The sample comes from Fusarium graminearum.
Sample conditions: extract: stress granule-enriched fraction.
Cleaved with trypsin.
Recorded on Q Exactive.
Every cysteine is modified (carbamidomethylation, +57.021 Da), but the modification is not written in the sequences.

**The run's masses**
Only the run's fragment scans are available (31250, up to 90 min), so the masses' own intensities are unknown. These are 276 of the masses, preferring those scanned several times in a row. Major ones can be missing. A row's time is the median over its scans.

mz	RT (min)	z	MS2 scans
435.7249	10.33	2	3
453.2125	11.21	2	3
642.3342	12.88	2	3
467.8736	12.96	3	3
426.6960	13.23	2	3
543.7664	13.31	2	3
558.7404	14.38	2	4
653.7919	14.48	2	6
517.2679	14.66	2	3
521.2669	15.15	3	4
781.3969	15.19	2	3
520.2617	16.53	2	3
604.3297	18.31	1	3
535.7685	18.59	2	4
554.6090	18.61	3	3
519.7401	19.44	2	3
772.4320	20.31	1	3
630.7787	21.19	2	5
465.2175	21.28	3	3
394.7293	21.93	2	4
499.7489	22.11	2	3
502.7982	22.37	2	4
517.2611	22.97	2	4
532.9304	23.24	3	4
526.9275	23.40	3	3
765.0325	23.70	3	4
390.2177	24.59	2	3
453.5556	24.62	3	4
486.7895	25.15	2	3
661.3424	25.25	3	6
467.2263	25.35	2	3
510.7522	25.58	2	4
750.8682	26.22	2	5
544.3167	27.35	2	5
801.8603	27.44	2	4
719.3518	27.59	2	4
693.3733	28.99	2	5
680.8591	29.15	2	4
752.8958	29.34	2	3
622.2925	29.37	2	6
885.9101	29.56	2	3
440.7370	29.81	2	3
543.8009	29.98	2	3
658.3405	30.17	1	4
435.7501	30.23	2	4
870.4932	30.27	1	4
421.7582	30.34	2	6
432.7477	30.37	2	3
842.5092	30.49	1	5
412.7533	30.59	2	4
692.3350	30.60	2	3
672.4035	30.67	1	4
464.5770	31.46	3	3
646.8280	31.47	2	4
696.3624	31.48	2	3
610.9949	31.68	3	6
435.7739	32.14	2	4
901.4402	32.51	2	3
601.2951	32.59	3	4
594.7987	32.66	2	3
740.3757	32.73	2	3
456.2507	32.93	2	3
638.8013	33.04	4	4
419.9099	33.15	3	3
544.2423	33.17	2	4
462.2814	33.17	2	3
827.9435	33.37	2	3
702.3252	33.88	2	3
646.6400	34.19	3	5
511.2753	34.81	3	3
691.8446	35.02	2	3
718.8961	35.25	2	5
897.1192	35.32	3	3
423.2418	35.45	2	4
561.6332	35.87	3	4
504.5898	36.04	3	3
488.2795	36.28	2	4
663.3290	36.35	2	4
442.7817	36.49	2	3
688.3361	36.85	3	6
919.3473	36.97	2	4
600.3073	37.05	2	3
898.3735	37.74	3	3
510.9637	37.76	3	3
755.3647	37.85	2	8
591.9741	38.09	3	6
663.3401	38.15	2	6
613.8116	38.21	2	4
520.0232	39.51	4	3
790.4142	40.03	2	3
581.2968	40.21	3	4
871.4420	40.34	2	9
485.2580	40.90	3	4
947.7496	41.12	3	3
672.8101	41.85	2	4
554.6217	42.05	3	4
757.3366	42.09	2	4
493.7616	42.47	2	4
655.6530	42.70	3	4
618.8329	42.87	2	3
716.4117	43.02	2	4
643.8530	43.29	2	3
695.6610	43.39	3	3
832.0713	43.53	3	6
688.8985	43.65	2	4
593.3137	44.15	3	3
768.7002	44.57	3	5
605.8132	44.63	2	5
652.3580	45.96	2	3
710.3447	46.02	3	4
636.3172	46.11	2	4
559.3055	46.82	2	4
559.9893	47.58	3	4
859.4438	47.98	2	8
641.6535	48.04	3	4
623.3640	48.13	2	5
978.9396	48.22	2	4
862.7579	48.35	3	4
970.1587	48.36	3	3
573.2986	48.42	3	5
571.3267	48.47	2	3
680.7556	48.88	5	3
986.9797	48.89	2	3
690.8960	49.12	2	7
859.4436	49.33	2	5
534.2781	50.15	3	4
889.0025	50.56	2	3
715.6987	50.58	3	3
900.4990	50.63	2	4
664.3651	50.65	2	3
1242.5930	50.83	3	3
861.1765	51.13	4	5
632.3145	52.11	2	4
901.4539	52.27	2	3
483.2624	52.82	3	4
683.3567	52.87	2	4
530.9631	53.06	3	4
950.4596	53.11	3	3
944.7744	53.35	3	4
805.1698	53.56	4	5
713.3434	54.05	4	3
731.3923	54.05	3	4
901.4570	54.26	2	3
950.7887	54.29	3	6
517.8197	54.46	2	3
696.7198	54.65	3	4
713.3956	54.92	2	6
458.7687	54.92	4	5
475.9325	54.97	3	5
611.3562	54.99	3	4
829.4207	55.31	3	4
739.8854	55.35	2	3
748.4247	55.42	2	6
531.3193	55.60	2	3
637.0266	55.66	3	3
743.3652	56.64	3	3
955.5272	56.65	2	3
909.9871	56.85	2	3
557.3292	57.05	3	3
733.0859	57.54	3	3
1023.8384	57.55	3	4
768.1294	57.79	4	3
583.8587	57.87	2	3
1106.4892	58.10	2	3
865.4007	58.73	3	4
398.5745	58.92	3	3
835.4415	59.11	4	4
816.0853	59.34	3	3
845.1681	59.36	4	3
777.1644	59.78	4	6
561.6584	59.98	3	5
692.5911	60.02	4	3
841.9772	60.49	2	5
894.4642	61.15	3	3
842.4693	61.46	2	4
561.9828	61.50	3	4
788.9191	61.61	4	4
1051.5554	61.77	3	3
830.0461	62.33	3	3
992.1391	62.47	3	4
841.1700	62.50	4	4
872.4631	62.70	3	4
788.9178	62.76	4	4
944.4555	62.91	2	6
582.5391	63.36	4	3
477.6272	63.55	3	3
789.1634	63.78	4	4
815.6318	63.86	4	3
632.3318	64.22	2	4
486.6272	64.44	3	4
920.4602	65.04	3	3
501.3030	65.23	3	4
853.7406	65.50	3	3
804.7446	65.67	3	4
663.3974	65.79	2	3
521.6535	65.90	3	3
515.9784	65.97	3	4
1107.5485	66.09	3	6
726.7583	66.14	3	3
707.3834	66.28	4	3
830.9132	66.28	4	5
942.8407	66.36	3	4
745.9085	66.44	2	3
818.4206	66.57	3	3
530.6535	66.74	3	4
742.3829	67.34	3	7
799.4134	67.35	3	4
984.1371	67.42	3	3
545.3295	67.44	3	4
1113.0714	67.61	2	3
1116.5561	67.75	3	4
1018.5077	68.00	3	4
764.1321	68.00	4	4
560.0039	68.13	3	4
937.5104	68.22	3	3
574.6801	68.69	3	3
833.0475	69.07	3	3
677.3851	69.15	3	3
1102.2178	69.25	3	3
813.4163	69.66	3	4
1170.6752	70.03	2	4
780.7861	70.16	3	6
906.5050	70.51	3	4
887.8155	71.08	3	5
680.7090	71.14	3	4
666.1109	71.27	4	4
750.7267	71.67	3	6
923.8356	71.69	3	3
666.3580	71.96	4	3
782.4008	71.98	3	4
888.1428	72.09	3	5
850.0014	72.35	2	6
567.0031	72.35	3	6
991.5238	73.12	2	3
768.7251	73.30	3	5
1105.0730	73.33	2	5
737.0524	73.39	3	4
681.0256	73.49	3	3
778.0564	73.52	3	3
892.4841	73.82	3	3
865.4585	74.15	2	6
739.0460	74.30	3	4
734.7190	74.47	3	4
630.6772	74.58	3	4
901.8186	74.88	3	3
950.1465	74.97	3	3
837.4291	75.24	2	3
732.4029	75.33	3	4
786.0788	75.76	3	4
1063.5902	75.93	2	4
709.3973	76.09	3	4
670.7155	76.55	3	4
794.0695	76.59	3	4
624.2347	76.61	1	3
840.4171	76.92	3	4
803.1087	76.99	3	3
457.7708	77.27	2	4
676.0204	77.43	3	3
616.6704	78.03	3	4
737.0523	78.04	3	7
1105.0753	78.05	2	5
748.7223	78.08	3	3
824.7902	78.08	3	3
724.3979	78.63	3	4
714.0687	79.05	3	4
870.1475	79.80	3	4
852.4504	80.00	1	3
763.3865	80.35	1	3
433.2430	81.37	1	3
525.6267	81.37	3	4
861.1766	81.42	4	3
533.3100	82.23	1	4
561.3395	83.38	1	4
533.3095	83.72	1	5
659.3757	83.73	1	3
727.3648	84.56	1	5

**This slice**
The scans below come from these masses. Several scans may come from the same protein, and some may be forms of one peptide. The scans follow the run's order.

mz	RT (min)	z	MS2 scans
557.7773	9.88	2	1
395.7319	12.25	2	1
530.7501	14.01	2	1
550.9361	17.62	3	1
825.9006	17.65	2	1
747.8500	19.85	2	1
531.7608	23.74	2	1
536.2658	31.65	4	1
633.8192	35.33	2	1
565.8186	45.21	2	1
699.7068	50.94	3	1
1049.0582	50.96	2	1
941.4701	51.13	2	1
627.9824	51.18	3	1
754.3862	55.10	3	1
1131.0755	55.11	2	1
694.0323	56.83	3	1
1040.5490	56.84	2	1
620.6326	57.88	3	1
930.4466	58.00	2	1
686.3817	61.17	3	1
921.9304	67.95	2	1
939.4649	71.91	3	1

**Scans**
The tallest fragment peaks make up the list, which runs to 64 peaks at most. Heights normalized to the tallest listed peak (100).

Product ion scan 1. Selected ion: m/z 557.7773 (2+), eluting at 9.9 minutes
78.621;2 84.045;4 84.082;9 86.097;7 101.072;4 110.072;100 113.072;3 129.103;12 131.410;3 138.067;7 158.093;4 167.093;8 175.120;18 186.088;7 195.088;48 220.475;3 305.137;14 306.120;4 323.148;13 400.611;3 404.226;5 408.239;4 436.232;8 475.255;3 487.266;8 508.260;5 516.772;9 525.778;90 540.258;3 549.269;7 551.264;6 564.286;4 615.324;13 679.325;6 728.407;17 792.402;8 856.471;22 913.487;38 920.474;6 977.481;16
Best match: HGQLQM[Oxidation]SAAR
Estimated probability: 99%
Protein: UTP--glucose-1-phosphate uridylyltransferase (FUG_LOCUS145528, A0A4U9F7X3, Gibberella zeae)
Fragment assignments: 110.07 Imm-H; 525.78 precursor-CH4SO²⁺; 195.09 b2; 913.49 y9-CH4SO; 856.47 y8-CH4SO; 175.12 y1; 728.41 y7-CH4SO; 977.48 y9; 305.14 b3-H2O; 323.15 b3; 615.32 y6-CH4SO; 436.23 b4; 487.27 y5-CH4SO; 792.40 y7; 167.09 a2; 86.10 Imm-L/I; 186.09 int GQ; 549.27 precursor-NH3²⁺; 551.26 y5; 679.33 y6; 920.47 y8; 404.23 y4; 101.07 Imm-Q; 84.05 Imm-Q-NH3; 306.12 b3-NH3; 564.29 b5; 408.24 a4; 158.09 y1-NH3

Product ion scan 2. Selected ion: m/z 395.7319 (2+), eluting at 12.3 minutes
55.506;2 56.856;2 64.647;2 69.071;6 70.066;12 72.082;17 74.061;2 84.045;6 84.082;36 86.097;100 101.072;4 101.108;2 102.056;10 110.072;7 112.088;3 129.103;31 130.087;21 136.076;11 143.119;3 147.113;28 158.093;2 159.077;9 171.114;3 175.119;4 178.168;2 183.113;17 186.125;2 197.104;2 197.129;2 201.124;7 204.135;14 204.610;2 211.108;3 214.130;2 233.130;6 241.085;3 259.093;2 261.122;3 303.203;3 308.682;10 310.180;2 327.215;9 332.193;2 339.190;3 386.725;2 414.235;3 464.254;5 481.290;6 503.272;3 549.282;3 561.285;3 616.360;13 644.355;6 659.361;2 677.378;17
Best match: IGRPGYK
Estimated probability: 99%
Protein: Chromosome 1, complete genome (FG01187.1, I1RC84, Gibberella zeae)
Fragment assignments: 86.10 Imm-L/I; 84.08 Imm-K-NH3; 129.10 y1-H2O; 147.11 y1; 130.09 y1-NH3; 677.38 y6; 616.36 a6; 70.07 Imm-P; 136.08 Imm-Y; 327.22 b3; 481.29 b5; 644.36 b6; 464.25 y4; 339.19 y6²⁺; 143.12 a2; 171.11 b2; 112.09 Imm-R-NH3; 310.18 y2; 101.11 Imm-K; 214.13 int GR; 386.73 precursor-H2O²⁺

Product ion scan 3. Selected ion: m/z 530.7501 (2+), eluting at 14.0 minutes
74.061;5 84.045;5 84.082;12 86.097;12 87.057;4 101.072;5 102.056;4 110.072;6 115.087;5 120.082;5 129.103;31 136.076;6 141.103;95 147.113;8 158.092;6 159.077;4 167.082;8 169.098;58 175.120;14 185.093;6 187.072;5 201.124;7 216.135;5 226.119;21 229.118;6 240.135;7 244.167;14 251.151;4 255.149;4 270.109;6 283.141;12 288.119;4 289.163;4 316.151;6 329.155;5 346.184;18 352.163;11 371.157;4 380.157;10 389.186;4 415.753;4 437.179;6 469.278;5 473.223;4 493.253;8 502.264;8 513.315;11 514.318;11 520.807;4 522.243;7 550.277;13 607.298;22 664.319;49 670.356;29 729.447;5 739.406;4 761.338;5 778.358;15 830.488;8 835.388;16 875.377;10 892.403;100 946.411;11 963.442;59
Best match: PAGGNGGGFGGGR
Estimated probability: 99%
Protein: RRM domain-containing protein (FUG_LOCUS386986, A0A4U9F2H3, Gibberella zeae)
Fragment assignments: 892.40 y11; 141.10 a2; 963.44 y12; 169.10 b2; 664.32 y8; 607.30 y7; 226.12 b3; 346.18 y4; 835.39 y10; 778.36 y9; 175.12 y1; 550.28 y6; 283.14 b4; 946.41 y12-NH3; 875.38 y11-NH3; 380.16 b5-NH3; 493.25 y5; 522.24 precursor-NH3²⁺; 437.18 b6-NH3; 158.09 y1-NH3; 761.34 y9-NH3; 329.16 y4-NH3; 120.08 Imm-F; 289.16 y3; 87.06 Imm-N

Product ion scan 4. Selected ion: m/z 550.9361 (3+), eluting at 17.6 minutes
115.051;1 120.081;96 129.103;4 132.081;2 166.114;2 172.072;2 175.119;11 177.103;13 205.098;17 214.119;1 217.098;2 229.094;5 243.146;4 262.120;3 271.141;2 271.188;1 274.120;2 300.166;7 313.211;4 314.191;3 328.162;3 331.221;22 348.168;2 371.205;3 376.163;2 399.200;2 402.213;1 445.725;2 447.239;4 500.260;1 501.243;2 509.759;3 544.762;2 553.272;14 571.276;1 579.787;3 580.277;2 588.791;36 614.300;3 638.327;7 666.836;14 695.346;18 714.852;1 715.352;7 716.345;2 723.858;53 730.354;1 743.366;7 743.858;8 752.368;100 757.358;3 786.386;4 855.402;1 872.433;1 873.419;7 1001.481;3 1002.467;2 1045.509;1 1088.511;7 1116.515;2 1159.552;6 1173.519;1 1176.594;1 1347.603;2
Best match: FGGGGVASQSATNADRR
Estimated probability: 99%
Protein: Chromosome 1, complete genome (FG01187.1, I1RC84, Gibberella zeae)
Fragment assignments: 752.37 y16²⁺; 120.08 Imm-F; 723.86 y15²⁺; 588.79 y11²⁺; 331.22 y2; 695.35 y14²⁺; 205.10 b2; 553.27 y10²⁺; 666.84 y13²⁺; 177.10 a2; 175.12 y1; 743.86 y16-NH3²⁺; 715.35 y6-NH3; 743.37 y16-H2O²⁺; 638.33 y12²⁺; 873.42 y8-NH3; 1088.51 y10-NH3; 1159.55 y11-NH3; 229.09 int GGGG; 313.21 y2-H2O; 786.39 y7-NH3; 262.12 b3; 314.19 y2-NH3; 1001.48 y9-NH3; 509.76 y9²⁺; 614.30 y5-NH3; 579.79 y11-H2O²⁺; 348.17 a5; 445.73 y8²⁺; 580.28 y11-NH3²⁺; 166.11 y2²⁺; 376.16 b5; 1116.52 b13-H2O; 172.07 int GGG; 501.24 y9-NH3²⁺; 1002.47 b12-H2O; 271.14 int GGGV; 544.76 y10-NH3²⁺; 714.85 y15-H2O²⁺; 214.12 int GGV; 402.21 y7²⁺; 872.43 y8-H2O; 115.05 int GG; 500.26 y4-NH3

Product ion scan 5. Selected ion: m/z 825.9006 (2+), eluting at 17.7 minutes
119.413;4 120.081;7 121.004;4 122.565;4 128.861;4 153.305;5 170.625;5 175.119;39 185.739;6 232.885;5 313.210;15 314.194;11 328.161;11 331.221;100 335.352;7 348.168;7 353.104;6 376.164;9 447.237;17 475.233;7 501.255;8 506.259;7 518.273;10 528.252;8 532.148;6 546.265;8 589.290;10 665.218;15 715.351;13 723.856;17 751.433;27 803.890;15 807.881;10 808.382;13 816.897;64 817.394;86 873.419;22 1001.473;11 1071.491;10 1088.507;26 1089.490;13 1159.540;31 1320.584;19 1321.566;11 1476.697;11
Same neutral mass as scan 4, in a different charge state and at about the same time. Recurring here: that scan's b5, y1, y2 and y15²⁺.
Best match: FGGGGVASQSATNADRR
Estimated probability: 90%
Protein: Chromosome 1, complete genome (FG01187.1, I1RC84, Gibberella zeae)
Fragment assignments: 331.22 y2; 817.39 precursor-NH3²⁺; 816.90 precursor-H2O²⁺; 175.12 y1; 1159.54 y11-NH3; 1088.51 y10-NH3; 873.42 y8-NH3; 1320.58 b15; 723.86 y15²⁺; 447.24 a6; 313.21 y2-H2O; 715.35 y6-NH3; 314.19 y2-NH3; 1476.70 b16; 1001.47 y9-NH3; 518.27 a7; 376.16 b5; 546.27 b7; 528.25 b7-H2O; 120.08 Imm-F; 348.17 a5; 475.23 b6

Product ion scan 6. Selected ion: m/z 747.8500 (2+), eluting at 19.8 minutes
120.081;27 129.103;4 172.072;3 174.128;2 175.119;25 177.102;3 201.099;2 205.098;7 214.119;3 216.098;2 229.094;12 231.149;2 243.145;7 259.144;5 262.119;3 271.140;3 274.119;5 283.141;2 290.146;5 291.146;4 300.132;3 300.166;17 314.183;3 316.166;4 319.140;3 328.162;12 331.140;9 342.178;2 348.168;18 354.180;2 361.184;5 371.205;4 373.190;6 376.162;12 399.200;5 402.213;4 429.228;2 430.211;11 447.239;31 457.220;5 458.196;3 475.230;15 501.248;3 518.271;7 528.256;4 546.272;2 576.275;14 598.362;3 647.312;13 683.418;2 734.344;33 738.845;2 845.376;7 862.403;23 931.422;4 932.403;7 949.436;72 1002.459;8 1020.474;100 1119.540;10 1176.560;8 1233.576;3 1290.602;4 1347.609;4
Against scan 4, this peptide measures about 156.10 Da lighter. Recurring here: scan 4's b2, b3, b5 and y1.
Best match: FGGGGVASQSATNADR
Estimated probability: 99%
Protein: Chromosome 1, complete genome (FG01187.1, I1RC84, Gibberella zeae)
Fragment assignments: 1020.47 b12; 949.44 y9; 734.34 y7; 447.24 a6; 120.08 Imm-F; 175.12 y1; 862.40 y8; 348.17 a5; 475.23 b6; 576.28 y5; 647.31 y6; 229.09 int GGGG; 376.16 b5; 1119.54 y11; 1176.56 y12; 1002.46 b12-H2O; 205.10 b2; 845.38 y8-NH3; 518.27 a7; 932.40 y9-NH3; 361.18 y3; 457.22 b6-H2O; 290.15 y2; 528.26 b7-H2O; 1290.60 y14; 931.42 y9-H2O; 291.15 a4; 214.12 int GGV; 177.10 a2; 172.07 int GGG; 271.14 int GGGV; 1233.58 y13; 319.14 b4; 458.20 y4-NH3; 262.12 b3; 738.85 precursor-H2O²⁺; 546.27 b7; 216.10 int SQ

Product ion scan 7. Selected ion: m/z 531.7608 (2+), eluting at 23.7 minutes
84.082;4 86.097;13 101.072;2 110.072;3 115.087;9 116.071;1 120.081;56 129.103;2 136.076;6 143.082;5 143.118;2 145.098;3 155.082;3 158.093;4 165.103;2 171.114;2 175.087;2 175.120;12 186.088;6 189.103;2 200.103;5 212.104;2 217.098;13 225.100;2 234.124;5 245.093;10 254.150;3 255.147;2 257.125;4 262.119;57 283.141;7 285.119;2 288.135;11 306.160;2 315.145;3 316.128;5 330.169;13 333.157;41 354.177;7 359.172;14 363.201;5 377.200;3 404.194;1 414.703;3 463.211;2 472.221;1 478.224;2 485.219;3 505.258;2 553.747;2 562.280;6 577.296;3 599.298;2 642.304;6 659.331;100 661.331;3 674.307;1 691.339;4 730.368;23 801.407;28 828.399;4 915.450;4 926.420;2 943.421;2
Best match: FNAAPGQAMR
Estimated probability: 99%
Protein: Chromosome 1, complete genome (FG01187.1, I1RC84, Gibberella zeae)
Fragment assignments: 659.33 y6; 262.12 b2; 120.08 Imm-F; 333.16 b3; 801.41 y8; 730.37 y7; 330.17 y6²⁺; 175.12 y1; 245.09 b2-NH3; 115.09 int AA-CO; 283.14 int PGQ; 354.18 int NAAP; 186.09 int NA; 642.30 y6-NH3; 562.28 y5; 234.12 a2; 200.10 int QA; 143.08 int AA; 316.13 b3-NH3; 257.13 int NAA; 915.45 y9; 158.09 y1-NH3; 155.08 int PG; 377.20 y3; 315.15 b3-H2O; 485.22 int PGQAM; 505.26 y4; 101.07 Imm-Q; 306.16 y2; 404.19 b4

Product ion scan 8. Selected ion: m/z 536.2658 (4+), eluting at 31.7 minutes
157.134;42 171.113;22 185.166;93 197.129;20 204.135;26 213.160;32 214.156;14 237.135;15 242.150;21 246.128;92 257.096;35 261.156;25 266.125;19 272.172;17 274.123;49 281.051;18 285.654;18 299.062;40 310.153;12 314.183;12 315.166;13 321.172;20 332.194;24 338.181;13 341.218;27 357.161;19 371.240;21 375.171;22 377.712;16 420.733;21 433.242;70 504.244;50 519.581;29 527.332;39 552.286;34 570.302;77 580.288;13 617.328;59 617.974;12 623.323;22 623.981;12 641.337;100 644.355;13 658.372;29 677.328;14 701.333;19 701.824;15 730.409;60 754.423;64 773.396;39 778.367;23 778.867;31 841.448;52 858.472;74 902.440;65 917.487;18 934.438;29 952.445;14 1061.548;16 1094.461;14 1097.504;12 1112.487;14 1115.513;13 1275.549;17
Best match: LCLTVHQNDGSYLAHTQGK
Estimated probability: 98%
Protein: Chromosome 1, complete genome (FG01187.1, I1RC84, Gibberella zeae)
Fragment assignments: 641.34 y6; 246.13 a2; 570.30 y5; 433.24 y4; 754.42 y7; 274.12 b2; 552.29 y5-H2O; 778.87 y14²⁺ isotope; 204.14 y2; 332.19 y3; 778.37 y14²⁺; 623.32 y6-H2O; 375.17 int CLT; 321.17 y6²⁺; 357.16 int CLT-H2O; 917.49 y8; 285.65 y5²⁺; 1061.55 y10; 377.71 y7²⁺; 338.18 int TVH; 315.17 y3-NH3; 314.18 y3-H2O; 310.15 int AHT
Likely also present: VIQIINENK [z=2] - 213.16 b2; 261.16 y2; 341.22 b3; 504.24 y4; 617.33 y5; 730.41 y6; 858.47 y7

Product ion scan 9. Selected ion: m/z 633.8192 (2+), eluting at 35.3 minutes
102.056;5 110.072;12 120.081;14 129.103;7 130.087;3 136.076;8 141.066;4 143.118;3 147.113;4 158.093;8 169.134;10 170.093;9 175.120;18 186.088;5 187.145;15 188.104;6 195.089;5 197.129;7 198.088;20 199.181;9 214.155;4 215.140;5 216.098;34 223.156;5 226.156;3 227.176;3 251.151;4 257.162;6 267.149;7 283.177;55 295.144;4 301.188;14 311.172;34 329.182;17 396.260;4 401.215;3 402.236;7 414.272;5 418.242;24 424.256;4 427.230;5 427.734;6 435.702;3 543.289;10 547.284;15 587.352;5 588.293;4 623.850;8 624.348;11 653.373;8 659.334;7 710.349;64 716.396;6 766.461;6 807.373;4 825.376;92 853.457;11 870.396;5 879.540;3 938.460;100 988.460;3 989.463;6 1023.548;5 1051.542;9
Best match: GGTIIDYEGSVR
Estimated probability: 99%
Protein: UTP--glucose-1-phosphate uridylyltransferase (FUG_LOCUS145528, A0A4U9F7X3, Gibberella zeae)
Fragment assignments: 938.46 y8; 825.38 y7; 710.35 y6; 311.17 b4-H2O; 216.10 b3; 418.24 y4; 198.09 b3-H2O; 175.12 y1; 329.18 b4; 187.15 int TI-CO; 547.28 y5; 301.19 a4; 1051.54 y9; 199.18 int II-CO; 158.09 y1-NH3; 136.08 Imm-Y; 197.13 int TI-H2O; 188.10 a3; 257.16 y2-NH3; 215.14 int TI; 102.06 Imm-E; 424.26 b5-H2O; 401.22 y4-NH3; 227.18 int II

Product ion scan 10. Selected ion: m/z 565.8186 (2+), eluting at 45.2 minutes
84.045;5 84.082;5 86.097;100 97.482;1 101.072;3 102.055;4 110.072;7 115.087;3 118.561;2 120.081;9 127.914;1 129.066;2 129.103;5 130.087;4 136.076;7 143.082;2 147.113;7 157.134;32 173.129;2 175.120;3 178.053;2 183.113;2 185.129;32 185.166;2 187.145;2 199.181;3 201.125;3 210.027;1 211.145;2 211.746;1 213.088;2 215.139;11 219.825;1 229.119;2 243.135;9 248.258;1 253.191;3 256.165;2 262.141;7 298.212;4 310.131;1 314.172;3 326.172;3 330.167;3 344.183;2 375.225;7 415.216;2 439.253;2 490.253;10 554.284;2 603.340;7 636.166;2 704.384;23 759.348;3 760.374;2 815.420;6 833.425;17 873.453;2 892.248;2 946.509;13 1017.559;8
Best match: LALETIDLDK
Estimated probability: 99%
Protein: Chromosome 1, complete genome (FG01187.1, I1RC84, Gibberella zeae)
Fragment assignments: 86.10 Imm-L/I; 185.13 b2; 157.13 a2; 704.38 y6; 833.43 y7; 946.51 y8; 215.14 int TI; 490.25 y4; 243.14 int LE; 1017.56 y9; 147.11 y1; 262.14 y2; 375.23 y3; 603.34 y5; 815.42 y7-H2O; 129.10 y1-H2O; 84.05 Imm-E-H2O; 84.08 Imm-K-NH3; 130.09 y1-NH3; 298.21 b3; 102.06 Imm-E; 330.17 int TID; 201.13 int ID-CO; 314.17 int ALE; 344.18 y6-NH3²⁺; 229.12 int ID; 187.15 int TI-CO

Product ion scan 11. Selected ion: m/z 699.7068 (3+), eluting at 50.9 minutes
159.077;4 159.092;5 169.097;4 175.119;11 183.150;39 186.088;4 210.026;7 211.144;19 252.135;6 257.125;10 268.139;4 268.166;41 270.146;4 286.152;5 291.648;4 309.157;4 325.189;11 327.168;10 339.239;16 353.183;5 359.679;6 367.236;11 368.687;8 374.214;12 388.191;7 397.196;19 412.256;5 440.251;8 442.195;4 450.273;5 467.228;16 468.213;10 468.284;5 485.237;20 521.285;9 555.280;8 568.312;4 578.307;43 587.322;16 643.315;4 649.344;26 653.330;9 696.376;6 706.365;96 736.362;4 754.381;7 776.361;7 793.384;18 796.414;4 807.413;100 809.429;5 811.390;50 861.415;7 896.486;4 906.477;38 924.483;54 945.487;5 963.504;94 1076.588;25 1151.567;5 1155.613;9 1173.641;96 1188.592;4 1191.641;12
Best match: QGAIDPATGLPIGVTGAGFAQR
Estimated probability: 99%
Protein: Chromosome 1, complete genome (FG01187.1, I1RC84, Gibberella zeae)
Fragment assignments: 807.41 y8; 1173.64 y12; 706.37 y7; 963.50 y10; 924.48 b10; 811.39 b9; 578.31 y5; 268.17 int GLP; 183.15 int LP-CO; 906.48 y9; 649.34 y6; 1076.59 y11; 485.24 b5; 211.14 int LP; 793.38 b9-H2O; 587.32 y12²⁺; 467.23 b5-H2O; 1191.64 b13; 374.21 y3; 367.24 int PIGV; 175.12 y1; 468.21 b5-NH3; 257.13 b3; 327.17 int PATG; 653.33 b7; 521.29 y4; 440.25 int PATGL; 754.38 b8; 252.14 int PAT-H2O; 468.28 int PIGVT; 945.49 y10-H2O; 286.15 y2-NH3; 353.18 b4-NH3; 159.08 int TG; 896.49 a10; 169.10 int PA; 736.36 b8-H2O; 186.09 b2; 270.15 int PAT

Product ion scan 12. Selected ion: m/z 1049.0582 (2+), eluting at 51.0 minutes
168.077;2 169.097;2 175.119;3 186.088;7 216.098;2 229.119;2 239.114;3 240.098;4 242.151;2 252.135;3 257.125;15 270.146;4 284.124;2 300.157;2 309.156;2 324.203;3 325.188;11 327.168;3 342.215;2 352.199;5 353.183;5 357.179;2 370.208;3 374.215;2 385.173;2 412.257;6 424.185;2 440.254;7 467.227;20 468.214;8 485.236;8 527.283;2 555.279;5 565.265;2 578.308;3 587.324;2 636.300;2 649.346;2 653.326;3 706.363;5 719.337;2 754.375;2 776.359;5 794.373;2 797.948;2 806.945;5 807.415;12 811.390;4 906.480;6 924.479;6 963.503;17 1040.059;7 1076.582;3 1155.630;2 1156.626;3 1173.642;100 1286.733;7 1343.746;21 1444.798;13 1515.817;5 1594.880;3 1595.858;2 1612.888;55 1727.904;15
Same neutral mass as scan 11, at another charge and at about the same time. The peaks in common include scan 11's y6, y7, y8, y9, y10, y11, y12 and y12²⁺.
Best match: QGAIDPATGLPIGVTGAGFAQR
Estimated probability: 99%
Protein: Chromosome 1, complete genome (FG01187.1, I1RC84, Gibberella zeae)
Fragment assignments: 1173.64 y12; 1612.89 y17; 1343.75 y14; 467.23 b5-H2O; 963.50 y10; 257.13 b3; 1727.90 y18; 1444.80 y15; 807.42 y8; 468.21 b5-NH3; 485.24 b5; 1040.06 precursor-H2O²⁺; 1286.73 y13; 440.25 int PATGL; 186.09 b2; 924.48 b10; 906.48 y9; 806.95 y17²⁺; 1515.82 y16; 706.36 y7; 353.18 b4-NH3; 352.20 b4-H2O; 240.10 b3-NH3; 270.15 int PAT; 811.39 b9; 578.31 y5; 327.17 int PATG; 175.12 y1; 239.11 b3-H2O; 1076.58 y11; 653.33 b7; 1156.63 y12-NH3; 1594.88 y17-H2O; 252.14 int PAT-H2O; 370.21 b4; 587.32 y12²⁺; 300.16 int AID; 374.22 y3; 169.10 int PA; 385.17 int DPAT; 636.30 b7-NH3; 1155.63 y12-H2O; 229.12 int ID; 565.27 b6-NH3; 754.38 b8; 357.18 int GAID; 342.22 a4; 1595.86 y17-NH3; 242.15 int GAI; 168.08 b2-H2O; 797.95 y17-H2O²⁺; 284.12 int DPA; 649.35 y6; 794.37 b9-NH3

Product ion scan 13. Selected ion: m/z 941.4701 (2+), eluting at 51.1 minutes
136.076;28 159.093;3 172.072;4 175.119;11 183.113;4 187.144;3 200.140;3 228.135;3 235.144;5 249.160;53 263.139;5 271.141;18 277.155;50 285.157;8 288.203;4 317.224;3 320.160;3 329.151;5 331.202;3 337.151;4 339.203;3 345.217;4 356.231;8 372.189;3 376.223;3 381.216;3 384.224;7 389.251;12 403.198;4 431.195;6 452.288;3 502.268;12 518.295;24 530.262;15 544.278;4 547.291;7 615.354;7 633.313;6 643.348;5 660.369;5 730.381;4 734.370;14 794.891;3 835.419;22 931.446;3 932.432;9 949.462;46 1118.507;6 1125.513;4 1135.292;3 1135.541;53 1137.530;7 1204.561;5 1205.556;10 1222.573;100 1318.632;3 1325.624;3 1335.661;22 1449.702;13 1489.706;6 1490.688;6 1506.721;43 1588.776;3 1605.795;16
Best match: LYVGNLSWNTTDETLR
Estimated probability: 99%
Protein: RRM domain-containing protein (FUG_LOCUS386986, A0A4U9F2H3, Gibberella zeae)
Fragment assignments: 1222.57 y10; 1135.54 y9; 249.16 a2; 277.16 b2; 949.46 y8; 1506.72 y13; 136.08 Imm-Y; 518.30 y4; 835.42 y7; 1335.66 y11; 271.14 int VGN; 1605.80 y14; 530.26 b5-NH3; 734.37 y6; 1449.70 y12; 389.25 y3; 175.12 y1; 1205.56 y10-NH3; 932.43 y8-NH3; 285.16 int GNL; 547.29 b5; 384.22 int VGNL; 1118.51 y9-NH3; 1489.71 y13-NH3; 235.14 int YV-CO; 660.37 b6; 263.14 int YV; 1204.56 y10-H2O; 643.35 b6-NH3; 288.20 y2; 730.38 b7-NH3; 172.07 int GN; 931.45 y8-H2O; 1588.78 y14-NH3; 1318.63 y11-NH3; 794.89 y14-NH3²⁺; 372.19 int GNLS; 228.14 int NL; 320.16 int YVG; 376.22 b3; 200.14 int NL-CO; 159.09 Imm-W

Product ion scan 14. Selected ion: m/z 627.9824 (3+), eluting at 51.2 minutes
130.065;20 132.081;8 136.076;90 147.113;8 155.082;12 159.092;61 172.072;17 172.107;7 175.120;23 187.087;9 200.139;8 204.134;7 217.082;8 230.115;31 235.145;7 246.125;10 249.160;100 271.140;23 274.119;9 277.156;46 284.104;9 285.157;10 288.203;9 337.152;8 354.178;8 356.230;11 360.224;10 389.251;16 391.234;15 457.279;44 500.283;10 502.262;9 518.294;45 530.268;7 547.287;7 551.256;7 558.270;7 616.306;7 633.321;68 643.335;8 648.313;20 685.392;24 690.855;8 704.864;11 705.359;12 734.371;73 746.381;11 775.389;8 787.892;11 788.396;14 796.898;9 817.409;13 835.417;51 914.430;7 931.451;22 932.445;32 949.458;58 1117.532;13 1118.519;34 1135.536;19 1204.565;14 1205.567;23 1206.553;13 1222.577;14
Same neutral mass as scan 13, in a different charge state and at about the same time. Recurring here: scan 13's y2, y3, y4, y6, y7, y8, y9 and y10.
Best match: LYVGNLSWNTTDETLR
Estimated probability: 99%
Protein: RRM domain-containing protein (FUG_LOCUS386986, A0A4U9F2H3, Gibberella zeae)
Fragment assignments: 249.16 a2; 136.08 Imm-Y; 734.37 y6; 633.32 y5; 159.09 Imm-W; 949.46 y8; 835.42 y7; 277.16 b2; 518.29 y4; 1118.52 y9-NH3; 175.12 y1; 271.14 int VGN; 931.45 y8-H2O; 1135.54 y9; 172.07 int GN; 389.25 y3; 1222.58 y10; 1204.57 y10-H2O; 1117.53 y9-H2O; 817.41 y7-H2O; 500.28 y4-H2O; 285.16 int GNL; 246.13 int SW-CO; 288.20 y2; 274.12 int SW; 217.08 int TD; 530.27 b5-NH3; 547.29 b5

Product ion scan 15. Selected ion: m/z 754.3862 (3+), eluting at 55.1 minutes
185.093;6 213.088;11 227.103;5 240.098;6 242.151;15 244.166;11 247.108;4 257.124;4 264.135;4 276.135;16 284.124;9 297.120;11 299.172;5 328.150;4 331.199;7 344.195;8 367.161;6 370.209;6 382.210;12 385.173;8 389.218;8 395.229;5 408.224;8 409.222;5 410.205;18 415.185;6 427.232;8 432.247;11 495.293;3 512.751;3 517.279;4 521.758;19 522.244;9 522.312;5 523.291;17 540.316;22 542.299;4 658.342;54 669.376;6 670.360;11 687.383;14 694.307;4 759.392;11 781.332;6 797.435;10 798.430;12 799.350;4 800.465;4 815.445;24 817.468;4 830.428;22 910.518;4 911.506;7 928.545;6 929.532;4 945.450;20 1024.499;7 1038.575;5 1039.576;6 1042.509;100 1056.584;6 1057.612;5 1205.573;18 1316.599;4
Best match: QQGLLFQLQYPDATPETSPK
Estimated probability: 99%
Protein: Chromosome 1, complete genome (FG01187.1, I1RC84, Gibberella zeae)
Fragment assignments: 1042.51 y10; 658.34 y6; 815.45 b7; 540.32 b5; 830.43 y8; 945.45 y9; 521.76 y10²⁺; 1205.57 y11; 410.21 b4-NH3; 523.29 b5-NH3; 276.14 int FQ; 242.15 int QL; 687.38 b6; 432.25 y4; 759.39 y7; 213.09 int PD; 670.36 b6-NH3; 244.17 y2; 297.12 b3-NH3; 797.44 b7-H2O; 284.12 int PDA; 385.17 int PDAT; 389.22 int LFQ; 427.23 b4; 911.51 b8-NH3; 1024.50 y10-H2O; 331.20 y3; 669.38 b6-H2O; 370.21 int QLQ; 240.10 b2-NH3; 185.09 int SP; 1039.58 b9-H2O isotope; 1056.58 b9; 415.19 int PETS; 409.22 b4-H2O; 227.10 int PE; 1038.58 b9-H2O; 299.17 int QGL; 517.28 int FQLQ; 328.15 int TPE; 910.52 b8-H2O; 257.12 b2; 1316.60 y12-NH3; 512.75 y10-H2O²⁺

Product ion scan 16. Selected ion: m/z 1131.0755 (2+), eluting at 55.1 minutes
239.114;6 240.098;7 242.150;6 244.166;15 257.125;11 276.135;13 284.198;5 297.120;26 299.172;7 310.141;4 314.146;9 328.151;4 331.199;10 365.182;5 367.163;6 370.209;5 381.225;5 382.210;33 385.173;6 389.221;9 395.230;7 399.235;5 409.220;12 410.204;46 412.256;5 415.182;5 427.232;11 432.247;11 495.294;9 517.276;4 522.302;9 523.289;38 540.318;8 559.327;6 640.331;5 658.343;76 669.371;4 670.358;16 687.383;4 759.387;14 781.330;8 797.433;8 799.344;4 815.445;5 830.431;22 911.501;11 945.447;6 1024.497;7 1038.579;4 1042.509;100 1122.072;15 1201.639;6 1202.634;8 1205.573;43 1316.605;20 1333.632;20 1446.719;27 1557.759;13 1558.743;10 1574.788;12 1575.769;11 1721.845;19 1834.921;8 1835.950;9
Same neutral mass as scan 15, at another charge and at about the same time. Recurring here: scan 15's y3, y4, y6, y7, y8, y9, y10 and y11.
Best match: QQGLLFQLQYPDATPETSPK
Estimated probability: 99%
Protein: Chromosome 1, complete genome (FG01187.1, I1RC84, Gibberella zeae)
Fragment assignments: 1042.51 y10; 658.34 y6; 410.20 b4-NH3; 1205.57 y11; 523.29 b5-NH3; 1446.72 y13; 297.12 b3-NH3; 830.43 y8; 1316.61 y12-NH3; 1333.63 y12; 1721.85 y15; 670.36 b6-NH3; 244.17 y2; 1122.07 precursor-H2O²⁺; 759.39 y7; 276.14 int FQ; 1557.76 y14-NH3; 1574.79 y14; 409.22 b4-H2O; 427.23 b4; 911.50 b8-NH3; 257.13 b2; 432.25 y4; 331.20 y3; 522.30 b5-H2O; 389.22 int LFQ; 314.15 b3; 1834.92 y16; 1202.63 b10-NH3; 797.43 b7-H2O; 540.32 b5; 240.10 b2-NH3; 1024.50 y10-H2O; 299.17 int QGL; 945.45 y9; 1201.64 b10-H2O; 239.11 b2-H2O; 242.15 int QL; 385.17 int PDAT; 415.18 int PETS; 412.26 int QGLL; 284.20 int GLL; 815.45 b7; 399.24 a4; 370.21 int QLQ; 640.33 y6-H2O; 1038.58 b9-H2O; 687.38 b6; 328.15 int TPE; 310.14 int TPE-H2O; 517.28 int FQLQ; 669.37 b6-H2O

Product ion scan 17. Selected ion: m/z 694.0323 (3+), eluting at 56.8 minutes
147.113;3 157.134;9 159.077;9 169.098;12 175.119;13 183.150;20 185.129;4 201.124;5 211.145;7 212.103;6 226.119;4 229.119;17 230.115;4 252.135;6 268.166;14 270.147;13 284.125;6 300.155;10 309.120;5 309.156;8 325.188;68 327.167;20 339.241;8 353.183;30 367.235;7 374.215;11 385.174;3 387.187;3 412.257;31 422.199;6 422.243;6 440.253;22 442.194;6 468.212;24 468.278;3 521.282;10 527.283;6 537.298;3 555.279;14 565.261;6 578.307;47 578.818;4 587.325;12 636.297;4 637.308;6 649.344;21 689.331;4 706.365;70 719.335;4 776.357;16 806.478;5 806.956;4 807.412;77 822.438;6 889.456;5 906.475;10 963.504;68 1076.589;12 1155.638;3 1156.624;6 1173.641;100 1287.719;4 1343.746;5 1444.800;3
Against scan 11, this peptide measures about 17.02 Da lighter. The peaks in common include that scan's y6, y7, y8, y9, y10, y11, y12 and y12²⁺. Moved by the same mass: that scan's b5 to 468.21, b7 to 636.30.
Best match: [Gln->pyro-Glu]-QGAIDPATGLPIGVTGAGFAQR
Estimated probability: 99%
Protein: Chromosome 1, complete genome (FG01187.1, I1RC84, Gibberella zeae)
Fragment assignments: 1173.64 y12; 807.41 y8; 706.37 y7; 325.19 a4; 963.50 y10; 578.31 y5; 353.18 b4; 468.21 b5; 440.25 int PATGL; 649.34 y6; 183.15 int LP-CO; 327.17 int PATG; 229.12 int ID; 776.36 b9-H2O; 268.17 int GLP; 270.15 int PAT; 175.12 y1; 1076.59 y11; 587.33 y12²⁺; 169.10 int PA; 374.22 y3; 906.48 y9; 300.16 int AID; 521.28 y4; 157.13 int AI-CO; 159.08 int TG; 211.15 int LP; 367.24 int PIGV; 565.26 b6; 284.13 int DPA; 252.14 int PAT-H2O; 1156.62 y12-NH3; 212.10 a3; 1343.75 y14; 201.12 int VT; 719.34 b8-H2O; 230.12 int ATG; 636.30 b7; 185.13 int AI; 385.17 int DPAT; 1155.64 y12-H2O; 1444.80 y15

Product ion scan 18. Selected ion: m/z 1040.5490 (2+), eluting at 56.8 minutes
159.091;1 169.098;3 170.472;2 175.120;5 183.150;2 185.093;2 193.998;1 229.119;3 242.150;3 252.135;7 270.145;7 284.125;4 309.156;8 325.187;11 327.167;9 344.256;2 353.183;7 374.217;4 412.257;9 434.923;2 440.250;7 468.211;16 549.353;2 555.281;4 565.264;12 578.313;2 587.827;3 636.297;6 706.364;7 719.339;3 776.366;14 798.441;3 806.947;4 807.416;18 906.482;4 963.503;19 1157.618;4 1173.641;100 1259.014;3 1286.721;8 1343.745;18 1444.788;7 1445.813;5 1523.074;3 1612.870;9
Same neutral mass as scan 17, at another charge and at about the same time. Recurring here: that scan's y5, y7, y8, y9, y10, y12, y14 and y15.
Best match: [Gln->pyro-Glu]-QGAIDPATGLPIGVTGAGFAQR
Estimated probability: 99%
Protein: Chromosome 1, complete genome (FG01187.1, I1RC84, Gibberella zeae)
Fragment assignments: 1173.64 y12; 963.50 y10; 807.42 y8; 1343.75 y14; 468.21 b5; 776.37 b9-H2O; 565.26 b6; 325.19 a4; 327.17 int PATG; 1612.87 y17; 1286.72 y13; 252.14 int PAT-H2O; 440.25 int PATGL; 270.15 int PAT; 1444.79 y15; 353.18 b4; 706.36 y7; 636.30 b7; 175.12 y1; 906.48 y9; 806.95 y17²⁺; 374.22 y3; 284.13 int DPA; 242.15 int GAI; 719.34 b8-H2O; 798.44 y17-NH3²⁺; 169.10 int PA; 229.12 int ID; 578.31 y5

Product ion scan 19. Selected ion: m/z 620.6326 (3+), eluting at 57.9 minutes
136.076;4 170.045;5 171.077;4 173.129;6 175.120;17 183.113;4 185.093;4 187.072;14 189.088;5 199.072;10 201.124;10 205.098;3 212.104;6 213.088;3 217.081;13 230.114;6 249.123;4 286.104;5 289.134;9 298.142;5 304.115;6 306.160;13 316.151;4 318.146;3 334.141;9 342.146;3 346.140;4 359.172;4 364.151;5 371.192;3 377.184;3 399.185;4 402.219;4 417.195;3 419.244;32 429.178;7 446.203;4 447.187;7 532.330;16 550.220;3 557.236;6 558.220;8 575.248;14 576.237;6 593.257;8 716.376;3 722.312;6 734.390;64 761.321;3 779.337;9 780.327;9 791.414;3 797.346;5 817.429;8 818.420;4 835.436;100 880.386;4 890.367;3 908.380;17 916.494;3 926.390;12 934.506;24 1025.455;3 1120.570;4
Best match: QTFSEFGEVTDSIIMR
Estimated probability: 99%
Protein: RRM domain-containing protein (FUG_LOCUS386986, A0A4U9F2H3, Gibberella zeae)
Fragment assignments: 835.44 y7; 734.39 y6; 419.24 y3; 934.51 y8; 175.12 y1; 908.38 b8-H2O; 532.33 y4; 575.25 b5-H2O; 187.07 int GE; 217.08 int SE; 306.16 y2; 926.39 b8; 201.12 int VT; 199.07 int SE-H2O; 779.34 b7-H2O; 334.14 int EFG; 289.13 y2-NH3; 780.33 b7-NH3; 593.26 b5; 817.43 y7-H2O; 447.19 b4-NH3; 230.11 b2; 173.13 int VT-CO; 722.31 b6-H2O; 212.10 b2-H2O; 304.12 int TDS; 576.24 b5-NH3; 797.35 b7; 286.10 int TDS-H2O; 189.09 int SE-CO; 298.14 int VTD-H2O; 364.15 int FSE; 346.14 int FSE-H2O; 402.22 y3-NH3; 1120.57 y10; 446.20 b4-H2O; 316.15 int VTD; 359.17 b3-H2O; 183.11 int VT-H2O; 249.12 int TF; 205.10 int FG; 716.38 y6-H2O; 213.09 b2-NH3; 377.18 b3; 916.49 y8-H2O; 1025.46 b9

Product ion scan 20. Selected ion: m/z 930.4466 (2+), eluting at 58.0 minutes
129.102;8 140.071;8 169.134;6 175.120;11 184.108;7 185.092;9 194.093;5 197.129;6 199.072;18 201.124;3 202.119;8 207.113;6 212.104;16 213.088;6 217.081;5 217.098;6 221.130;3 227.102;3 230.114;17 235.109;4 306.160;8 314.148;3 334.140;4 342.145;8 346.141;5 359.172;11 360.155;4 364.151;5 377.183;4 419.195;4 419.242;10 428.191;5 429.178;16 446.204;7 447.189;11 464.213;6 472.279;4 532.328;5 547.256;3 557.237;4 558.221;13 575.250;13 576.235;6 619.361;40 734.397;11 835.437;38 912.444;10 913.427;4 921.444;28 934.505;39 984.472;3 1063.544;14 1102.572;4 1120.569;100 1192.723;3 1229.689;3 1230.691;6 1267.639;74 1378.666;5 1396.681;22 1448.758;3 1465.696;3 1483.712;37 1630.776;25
Same neutral mass as scan 19, at another charge and at about the same time. Recurring here: scan 19's b3, y1, y2, y3, y4, y7, y8 and y10.
Best match: QTFSEFGEVTDSIIMR
Estimated probability: 99%
Protein: RRM domain-containing protein (FUG_LOCUS386986, A0A4U9F2H3, Gibberella zeae)
Fragment assignments: 1120.57 y10; 1267.64 y11; 619.36 y5; 934.51 y8; 835.44 y7; 1483.71 y13; 921.44 precursor-H2O²⁺; 1630.78 y14; 1396.68 y12; 199.07 int SE-H2O; 230.11 b2; 212.10 b2-H2O; 1063.54 y9; 575.25 b5-H2O; 447.19 b4-NH3; 175.12 y1; 359.17 b3-H2O; 419.24 y3; 306.16 y2; 202.12 a2; 446.20 b4-H2O; 207.11 int FS-CO; 576.24 b5-NH3; 217.10 int FS-H2O; 213.09 b2-NH3; 464.21 b4; 346.14 int FSE-H2O; 1378.67 y12-H2O; 217.08 int SE; 364.15 int FSE; 532.33 y4; 377.18 b3; 235.11 int FS; 334.14 int EFG; 360.16 b3-NH3; 201.12 int VT; 1465.70 y13-H2O

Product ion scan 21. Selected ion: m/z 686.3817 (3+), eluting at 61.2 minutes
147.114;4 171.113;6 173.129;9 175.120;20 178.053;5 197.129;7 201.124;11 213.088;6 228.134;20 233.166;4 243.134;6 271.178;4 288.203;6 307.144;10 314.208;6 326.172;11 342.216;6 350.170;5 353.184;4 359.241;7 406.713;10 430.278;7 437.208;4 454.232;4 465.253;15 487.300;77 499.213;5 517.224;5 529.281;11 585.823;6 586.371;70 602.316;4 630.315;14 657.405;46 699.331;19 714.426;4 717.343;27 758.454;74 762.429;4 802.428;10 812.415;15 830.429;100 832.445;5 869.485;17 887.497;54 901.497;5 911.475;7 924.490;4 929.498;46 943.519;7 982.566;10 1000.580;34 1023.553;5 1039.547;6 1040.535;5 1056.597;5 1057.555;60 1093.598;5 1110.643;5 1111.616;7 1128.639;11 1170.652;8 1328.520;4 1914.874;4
Best match: KGESDISIVQLETAVGAAIR
Estimated probability: 99%
Protein: UTP--glucose-1-phosphate uridylyltransferase (FUG_LOCUS145528, A0A4U9F7X3, Gibberella zeae)
Fragment assignments: 830.43 b8; 487.30 y5; 758.45 y8; 586.37 y6; 1057.56 b10; 887.50 y9; 657.41 y7; 929.50 b9; 1000.58 y10; 717.34 b7; 228.13 int VQ; 175.12 y1; 699.33 b7-H2O; 869.49 y9-H2O; 812.42 b8-H2O; 465.25 b9²⁺; 630.32 b6; 529.28 b10²⁺; 201.12 int IS; 1128.64 y11; 802.43 a8; 307.14 b6-NH3²⁺; 406.71 b8-H2O²⁺; 982.57 y10-H2O; 173.13 int IS-CO; 1111.62 y11-NH3; 359.24 y3; 430.28 y4; 1039.55 b10-H2O; 243.13 int LE; 288.20 y2; 171.11 int AV; 585.82 b11²⁺; 314.21 int ISI; 342.22 y3-NH3; 350.17 b7-H2O²⁺; 517.22 b5; 901.50 a9; 1040.54 b10-NH3; 499.21 b5-H2O; 602.32 a6; 271.18 y2-NH3

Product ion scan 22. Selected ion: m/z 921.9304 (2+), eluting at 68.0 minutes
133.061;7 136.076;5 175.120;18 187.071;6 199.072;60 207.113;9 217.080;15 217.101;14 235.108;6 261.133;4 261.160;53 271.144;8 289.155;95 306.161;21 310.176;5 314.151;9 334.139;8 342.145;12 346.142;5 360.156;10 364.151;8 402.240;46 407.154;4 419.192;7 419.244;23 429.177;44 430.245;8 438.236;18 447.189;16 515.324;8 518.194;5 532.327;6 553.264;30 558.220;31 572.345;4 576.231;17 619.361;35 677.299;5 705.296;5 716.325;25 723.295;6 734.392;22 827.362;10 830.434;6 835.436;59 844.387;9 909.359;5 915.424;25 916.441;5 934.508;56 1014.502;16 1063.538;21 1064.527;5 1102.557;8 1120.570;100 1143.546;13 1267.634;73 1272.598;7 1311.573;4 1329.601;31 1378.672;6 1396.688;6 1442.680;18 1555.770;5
Relative to scan 19, the neutral mass is about 17.03 Da lighter. The peaks in common include scan 19's y1, y2, y3, y4, y6, y7, y8 and y10. Shifted by that mass: that scan's b3 to 360.16, b5 to 576.23, b8 to 909.36.
Best match: [Gln->pyro-Glu]-QTFSEFGEVTDSIIMR
Estimated probability: 99%
Protein: RRM domain-containing protein (FUG_LOCUS386986, A0A4U9F2H3, Gibberella zeae)
Fragment assignments: 1120.57 y10; 1267.63 y11; 835.44 y7; 934.51 y8; 429.18 b4-H2O; 619.36 y5; 558.22 b5-H2O; 419.24 y3; 734.39 y6; 306.16 y2; 1063.54 y9; 175.12 y1; 576.23 b5; 447.19 b4; 342.15 b3-H2O; 360.16 b3; 207.11 int FS-CO; 364.15 int FSE; 1102.56 y10-H2O; 334.14 int EFG; 419.19 a4; 1396.69 y12; 532.33 y4; 187.07 int GE; 1378.67 y12-H2O; 723.30 b6; 235.11 int FS; 705.30 b6-H2O; 346.14 int FSE-H2O; 909.36 b8

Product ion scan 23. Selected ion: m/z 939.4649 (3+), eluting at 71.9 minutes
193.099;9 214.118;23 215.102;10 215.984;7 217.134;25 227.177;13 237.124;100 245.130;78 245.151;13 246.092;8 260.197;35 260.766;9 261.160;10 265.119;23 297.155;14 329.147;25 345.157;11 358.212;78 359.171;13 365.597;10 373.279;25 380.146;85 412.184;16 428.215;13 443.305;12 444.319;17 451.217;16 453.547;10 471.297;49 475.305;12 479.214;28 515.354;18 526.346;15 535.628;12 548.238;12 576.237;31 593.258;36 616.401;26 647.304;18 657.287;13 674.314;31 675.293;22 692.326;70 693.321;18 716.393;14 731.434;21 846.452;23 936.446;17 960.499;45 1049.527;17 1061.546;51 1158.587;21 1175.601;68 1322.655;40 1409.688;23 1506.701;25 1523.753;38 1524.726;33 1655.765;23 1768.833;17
Best match: TYDVNVPFILMNSFNTNDDTAAIIK
Estimated probability: 99%
Protein: UTP--glucose-1-phosphate uridylyltransferase (FUG_LOCUS145528, A0A4U9F7X3, Gibberella zeae)
Fragment assignments: 237.12 a2; 380.15 b3; 245.13 int PF; 358.21 int PFI; 692.33 b6; 1175.60 y11; 1061.55 y10; 471.30 int PFIL; 960.50 y9; 1322.66 y12; 1523.75 y14; 593.26 b5; 260.20 y2; 576.24 b5-NH3; 674.31 b6-H2O; 479.21 b4; 616.40 y6; 217.13 int PF-CO; 1506.70 y14-NH3; 329.15 int DVN; 373.28 y3; 1409.69 y13; 265.12 b2; 846.45 y8; 214.12 int VN; 675.29 b6-NH3; 731.43 y7; 515.35 y5; 936.45 b8; 1049.53 b9; 444.32 y4; 451.22 a4; 428.22 int DVNV; 227.18 int IL; 261.16 int FI; 215.10 int DV; 246.09 int MN

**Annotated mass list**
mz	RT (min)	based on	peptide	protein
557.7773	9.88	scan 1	HGQLQM[Oxidation]SAAR	UTP--glucose-1-phosphate uridylyltransferase (A0A4U9F7X3)
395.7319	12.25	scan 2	IGRPGYK	Chromosome 1, complete genome (I1RC84)
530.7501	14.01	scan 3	PAGGNGGGFGGGR	RRM domain-containing protein (A0A4U9F2H3)
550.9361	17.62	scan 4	FGGGGVASQSATNADRR	Chromosome 1, complete genome (I1RC84)
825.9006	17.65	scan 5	FGGGGVASQSATNADRR	Chromosome 1, complete genome (I1RC84)
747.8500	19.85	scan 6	FGGGGVASQSATNADR	Chromosome 1, complete genome (I1RC84)
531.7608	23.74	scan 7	FNAAPGQAMR	Chromosome 1, complete genome (I1RC84)
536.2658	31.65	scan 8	LCLTVHQNDGSYLAHTQGK	Chromosome 1, complete genome (I1RC84)
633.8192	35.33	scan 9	GGTIIDYEGSVR	UTP--glucose-1-phosphate uridylyltransferase (A0A4U9F7X3)
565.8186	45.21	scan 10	LALETIDLDK	Chromosome 1, complete genome (I1RC84)
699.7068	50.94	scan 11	QGAIDPATGLPIGVTGAGFAQR	Chromosome 1, complete genome (I1RC84)
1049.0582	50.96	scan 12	QGAIDPATGLPIGVTGAGFAQR	Chromosome 1, complete genome (I1RC84)
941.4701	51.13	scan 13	LYVGNLSWNTTDETLR	RRM domain-containing protein (A0A4U9F2H3)
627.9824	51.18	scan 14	LYVGNLSWNTTDETLR	RRM domain-containing protein (A0A4U9F2H3)
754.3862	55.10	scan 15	QQGLLFQLQYPDATPETSPK	Chromosome 1, complete genome (I1RC84)
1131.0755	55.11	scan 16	QQGLLFQLQYPDATPETSPK	Chromosome 1, complete genome (I1RC84)
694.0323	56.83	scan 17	[Gln->pyro-Glu]-QGAIDPATGLPIGVTGAGFAQR	Chromosome 1, complete genome (I1RC84)
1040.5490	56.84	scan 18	[Gln->pyro-Glu]-QGAIDPATGLPIGVTGAGFAQR	Chromosome 1, complete genome (I1RC84)
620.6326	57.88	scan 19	QTFSEFGEVTDSIIMR	RRM domain-containing protein (A0A4U9F2H3)
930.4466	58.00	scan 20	QTFSEFGEVTDSIIMR	RRM domain-containing protein (A0A4U9F2H3)
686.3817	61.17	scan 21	KGESDISIVQLETAVGAAIR	UTP--glucose-1-phosphate uridylyltransferase (A0A4U9F7X3)
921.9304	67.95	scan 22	[Gln->pyro-Glu]-QTFSEFGEVTDSIIMR	RRM domain-containing protein (A0A4U9F2H3)
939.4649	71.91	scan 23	TYDVNVPFILMNSFNTNDDTAAIIK	UTP--glucose-1-phosphate uridylyltransferase (A0A4U9F7X3)

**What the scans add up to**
- Scans 1, 9, 21 and 23: 4 peptides of UTP--glucose-1-phosphate uridylyltransferase (FUG_LOCUS145528, A0A4U9F7X3, Gibberella zeae). These scans cover residues 169-193, 302-313, 374-393 and 429-438 of its 523 residues.
- Scans 2, 4, 5, 6, 7, 8, 10, 11, 12, 15, 16, 17 and 18: 8 peptides of Chromosome 1, complete genome (FG01187.1, I1RC84, Gibberella zeae). These scans cover residues 11-27, 33-42, 58-76, 95-116, 122-128, 139-158 and 230-239 of its 240 residues.
- Scans 3, 13, 14, 19, 20 and 22: 3 peptides of RRM domain-containing protein (FUG_LOCUS386986, A0A4U9F2H3, Gibberella zeae). These scans cover residues 27-58 and 105-117 of its 150 residues.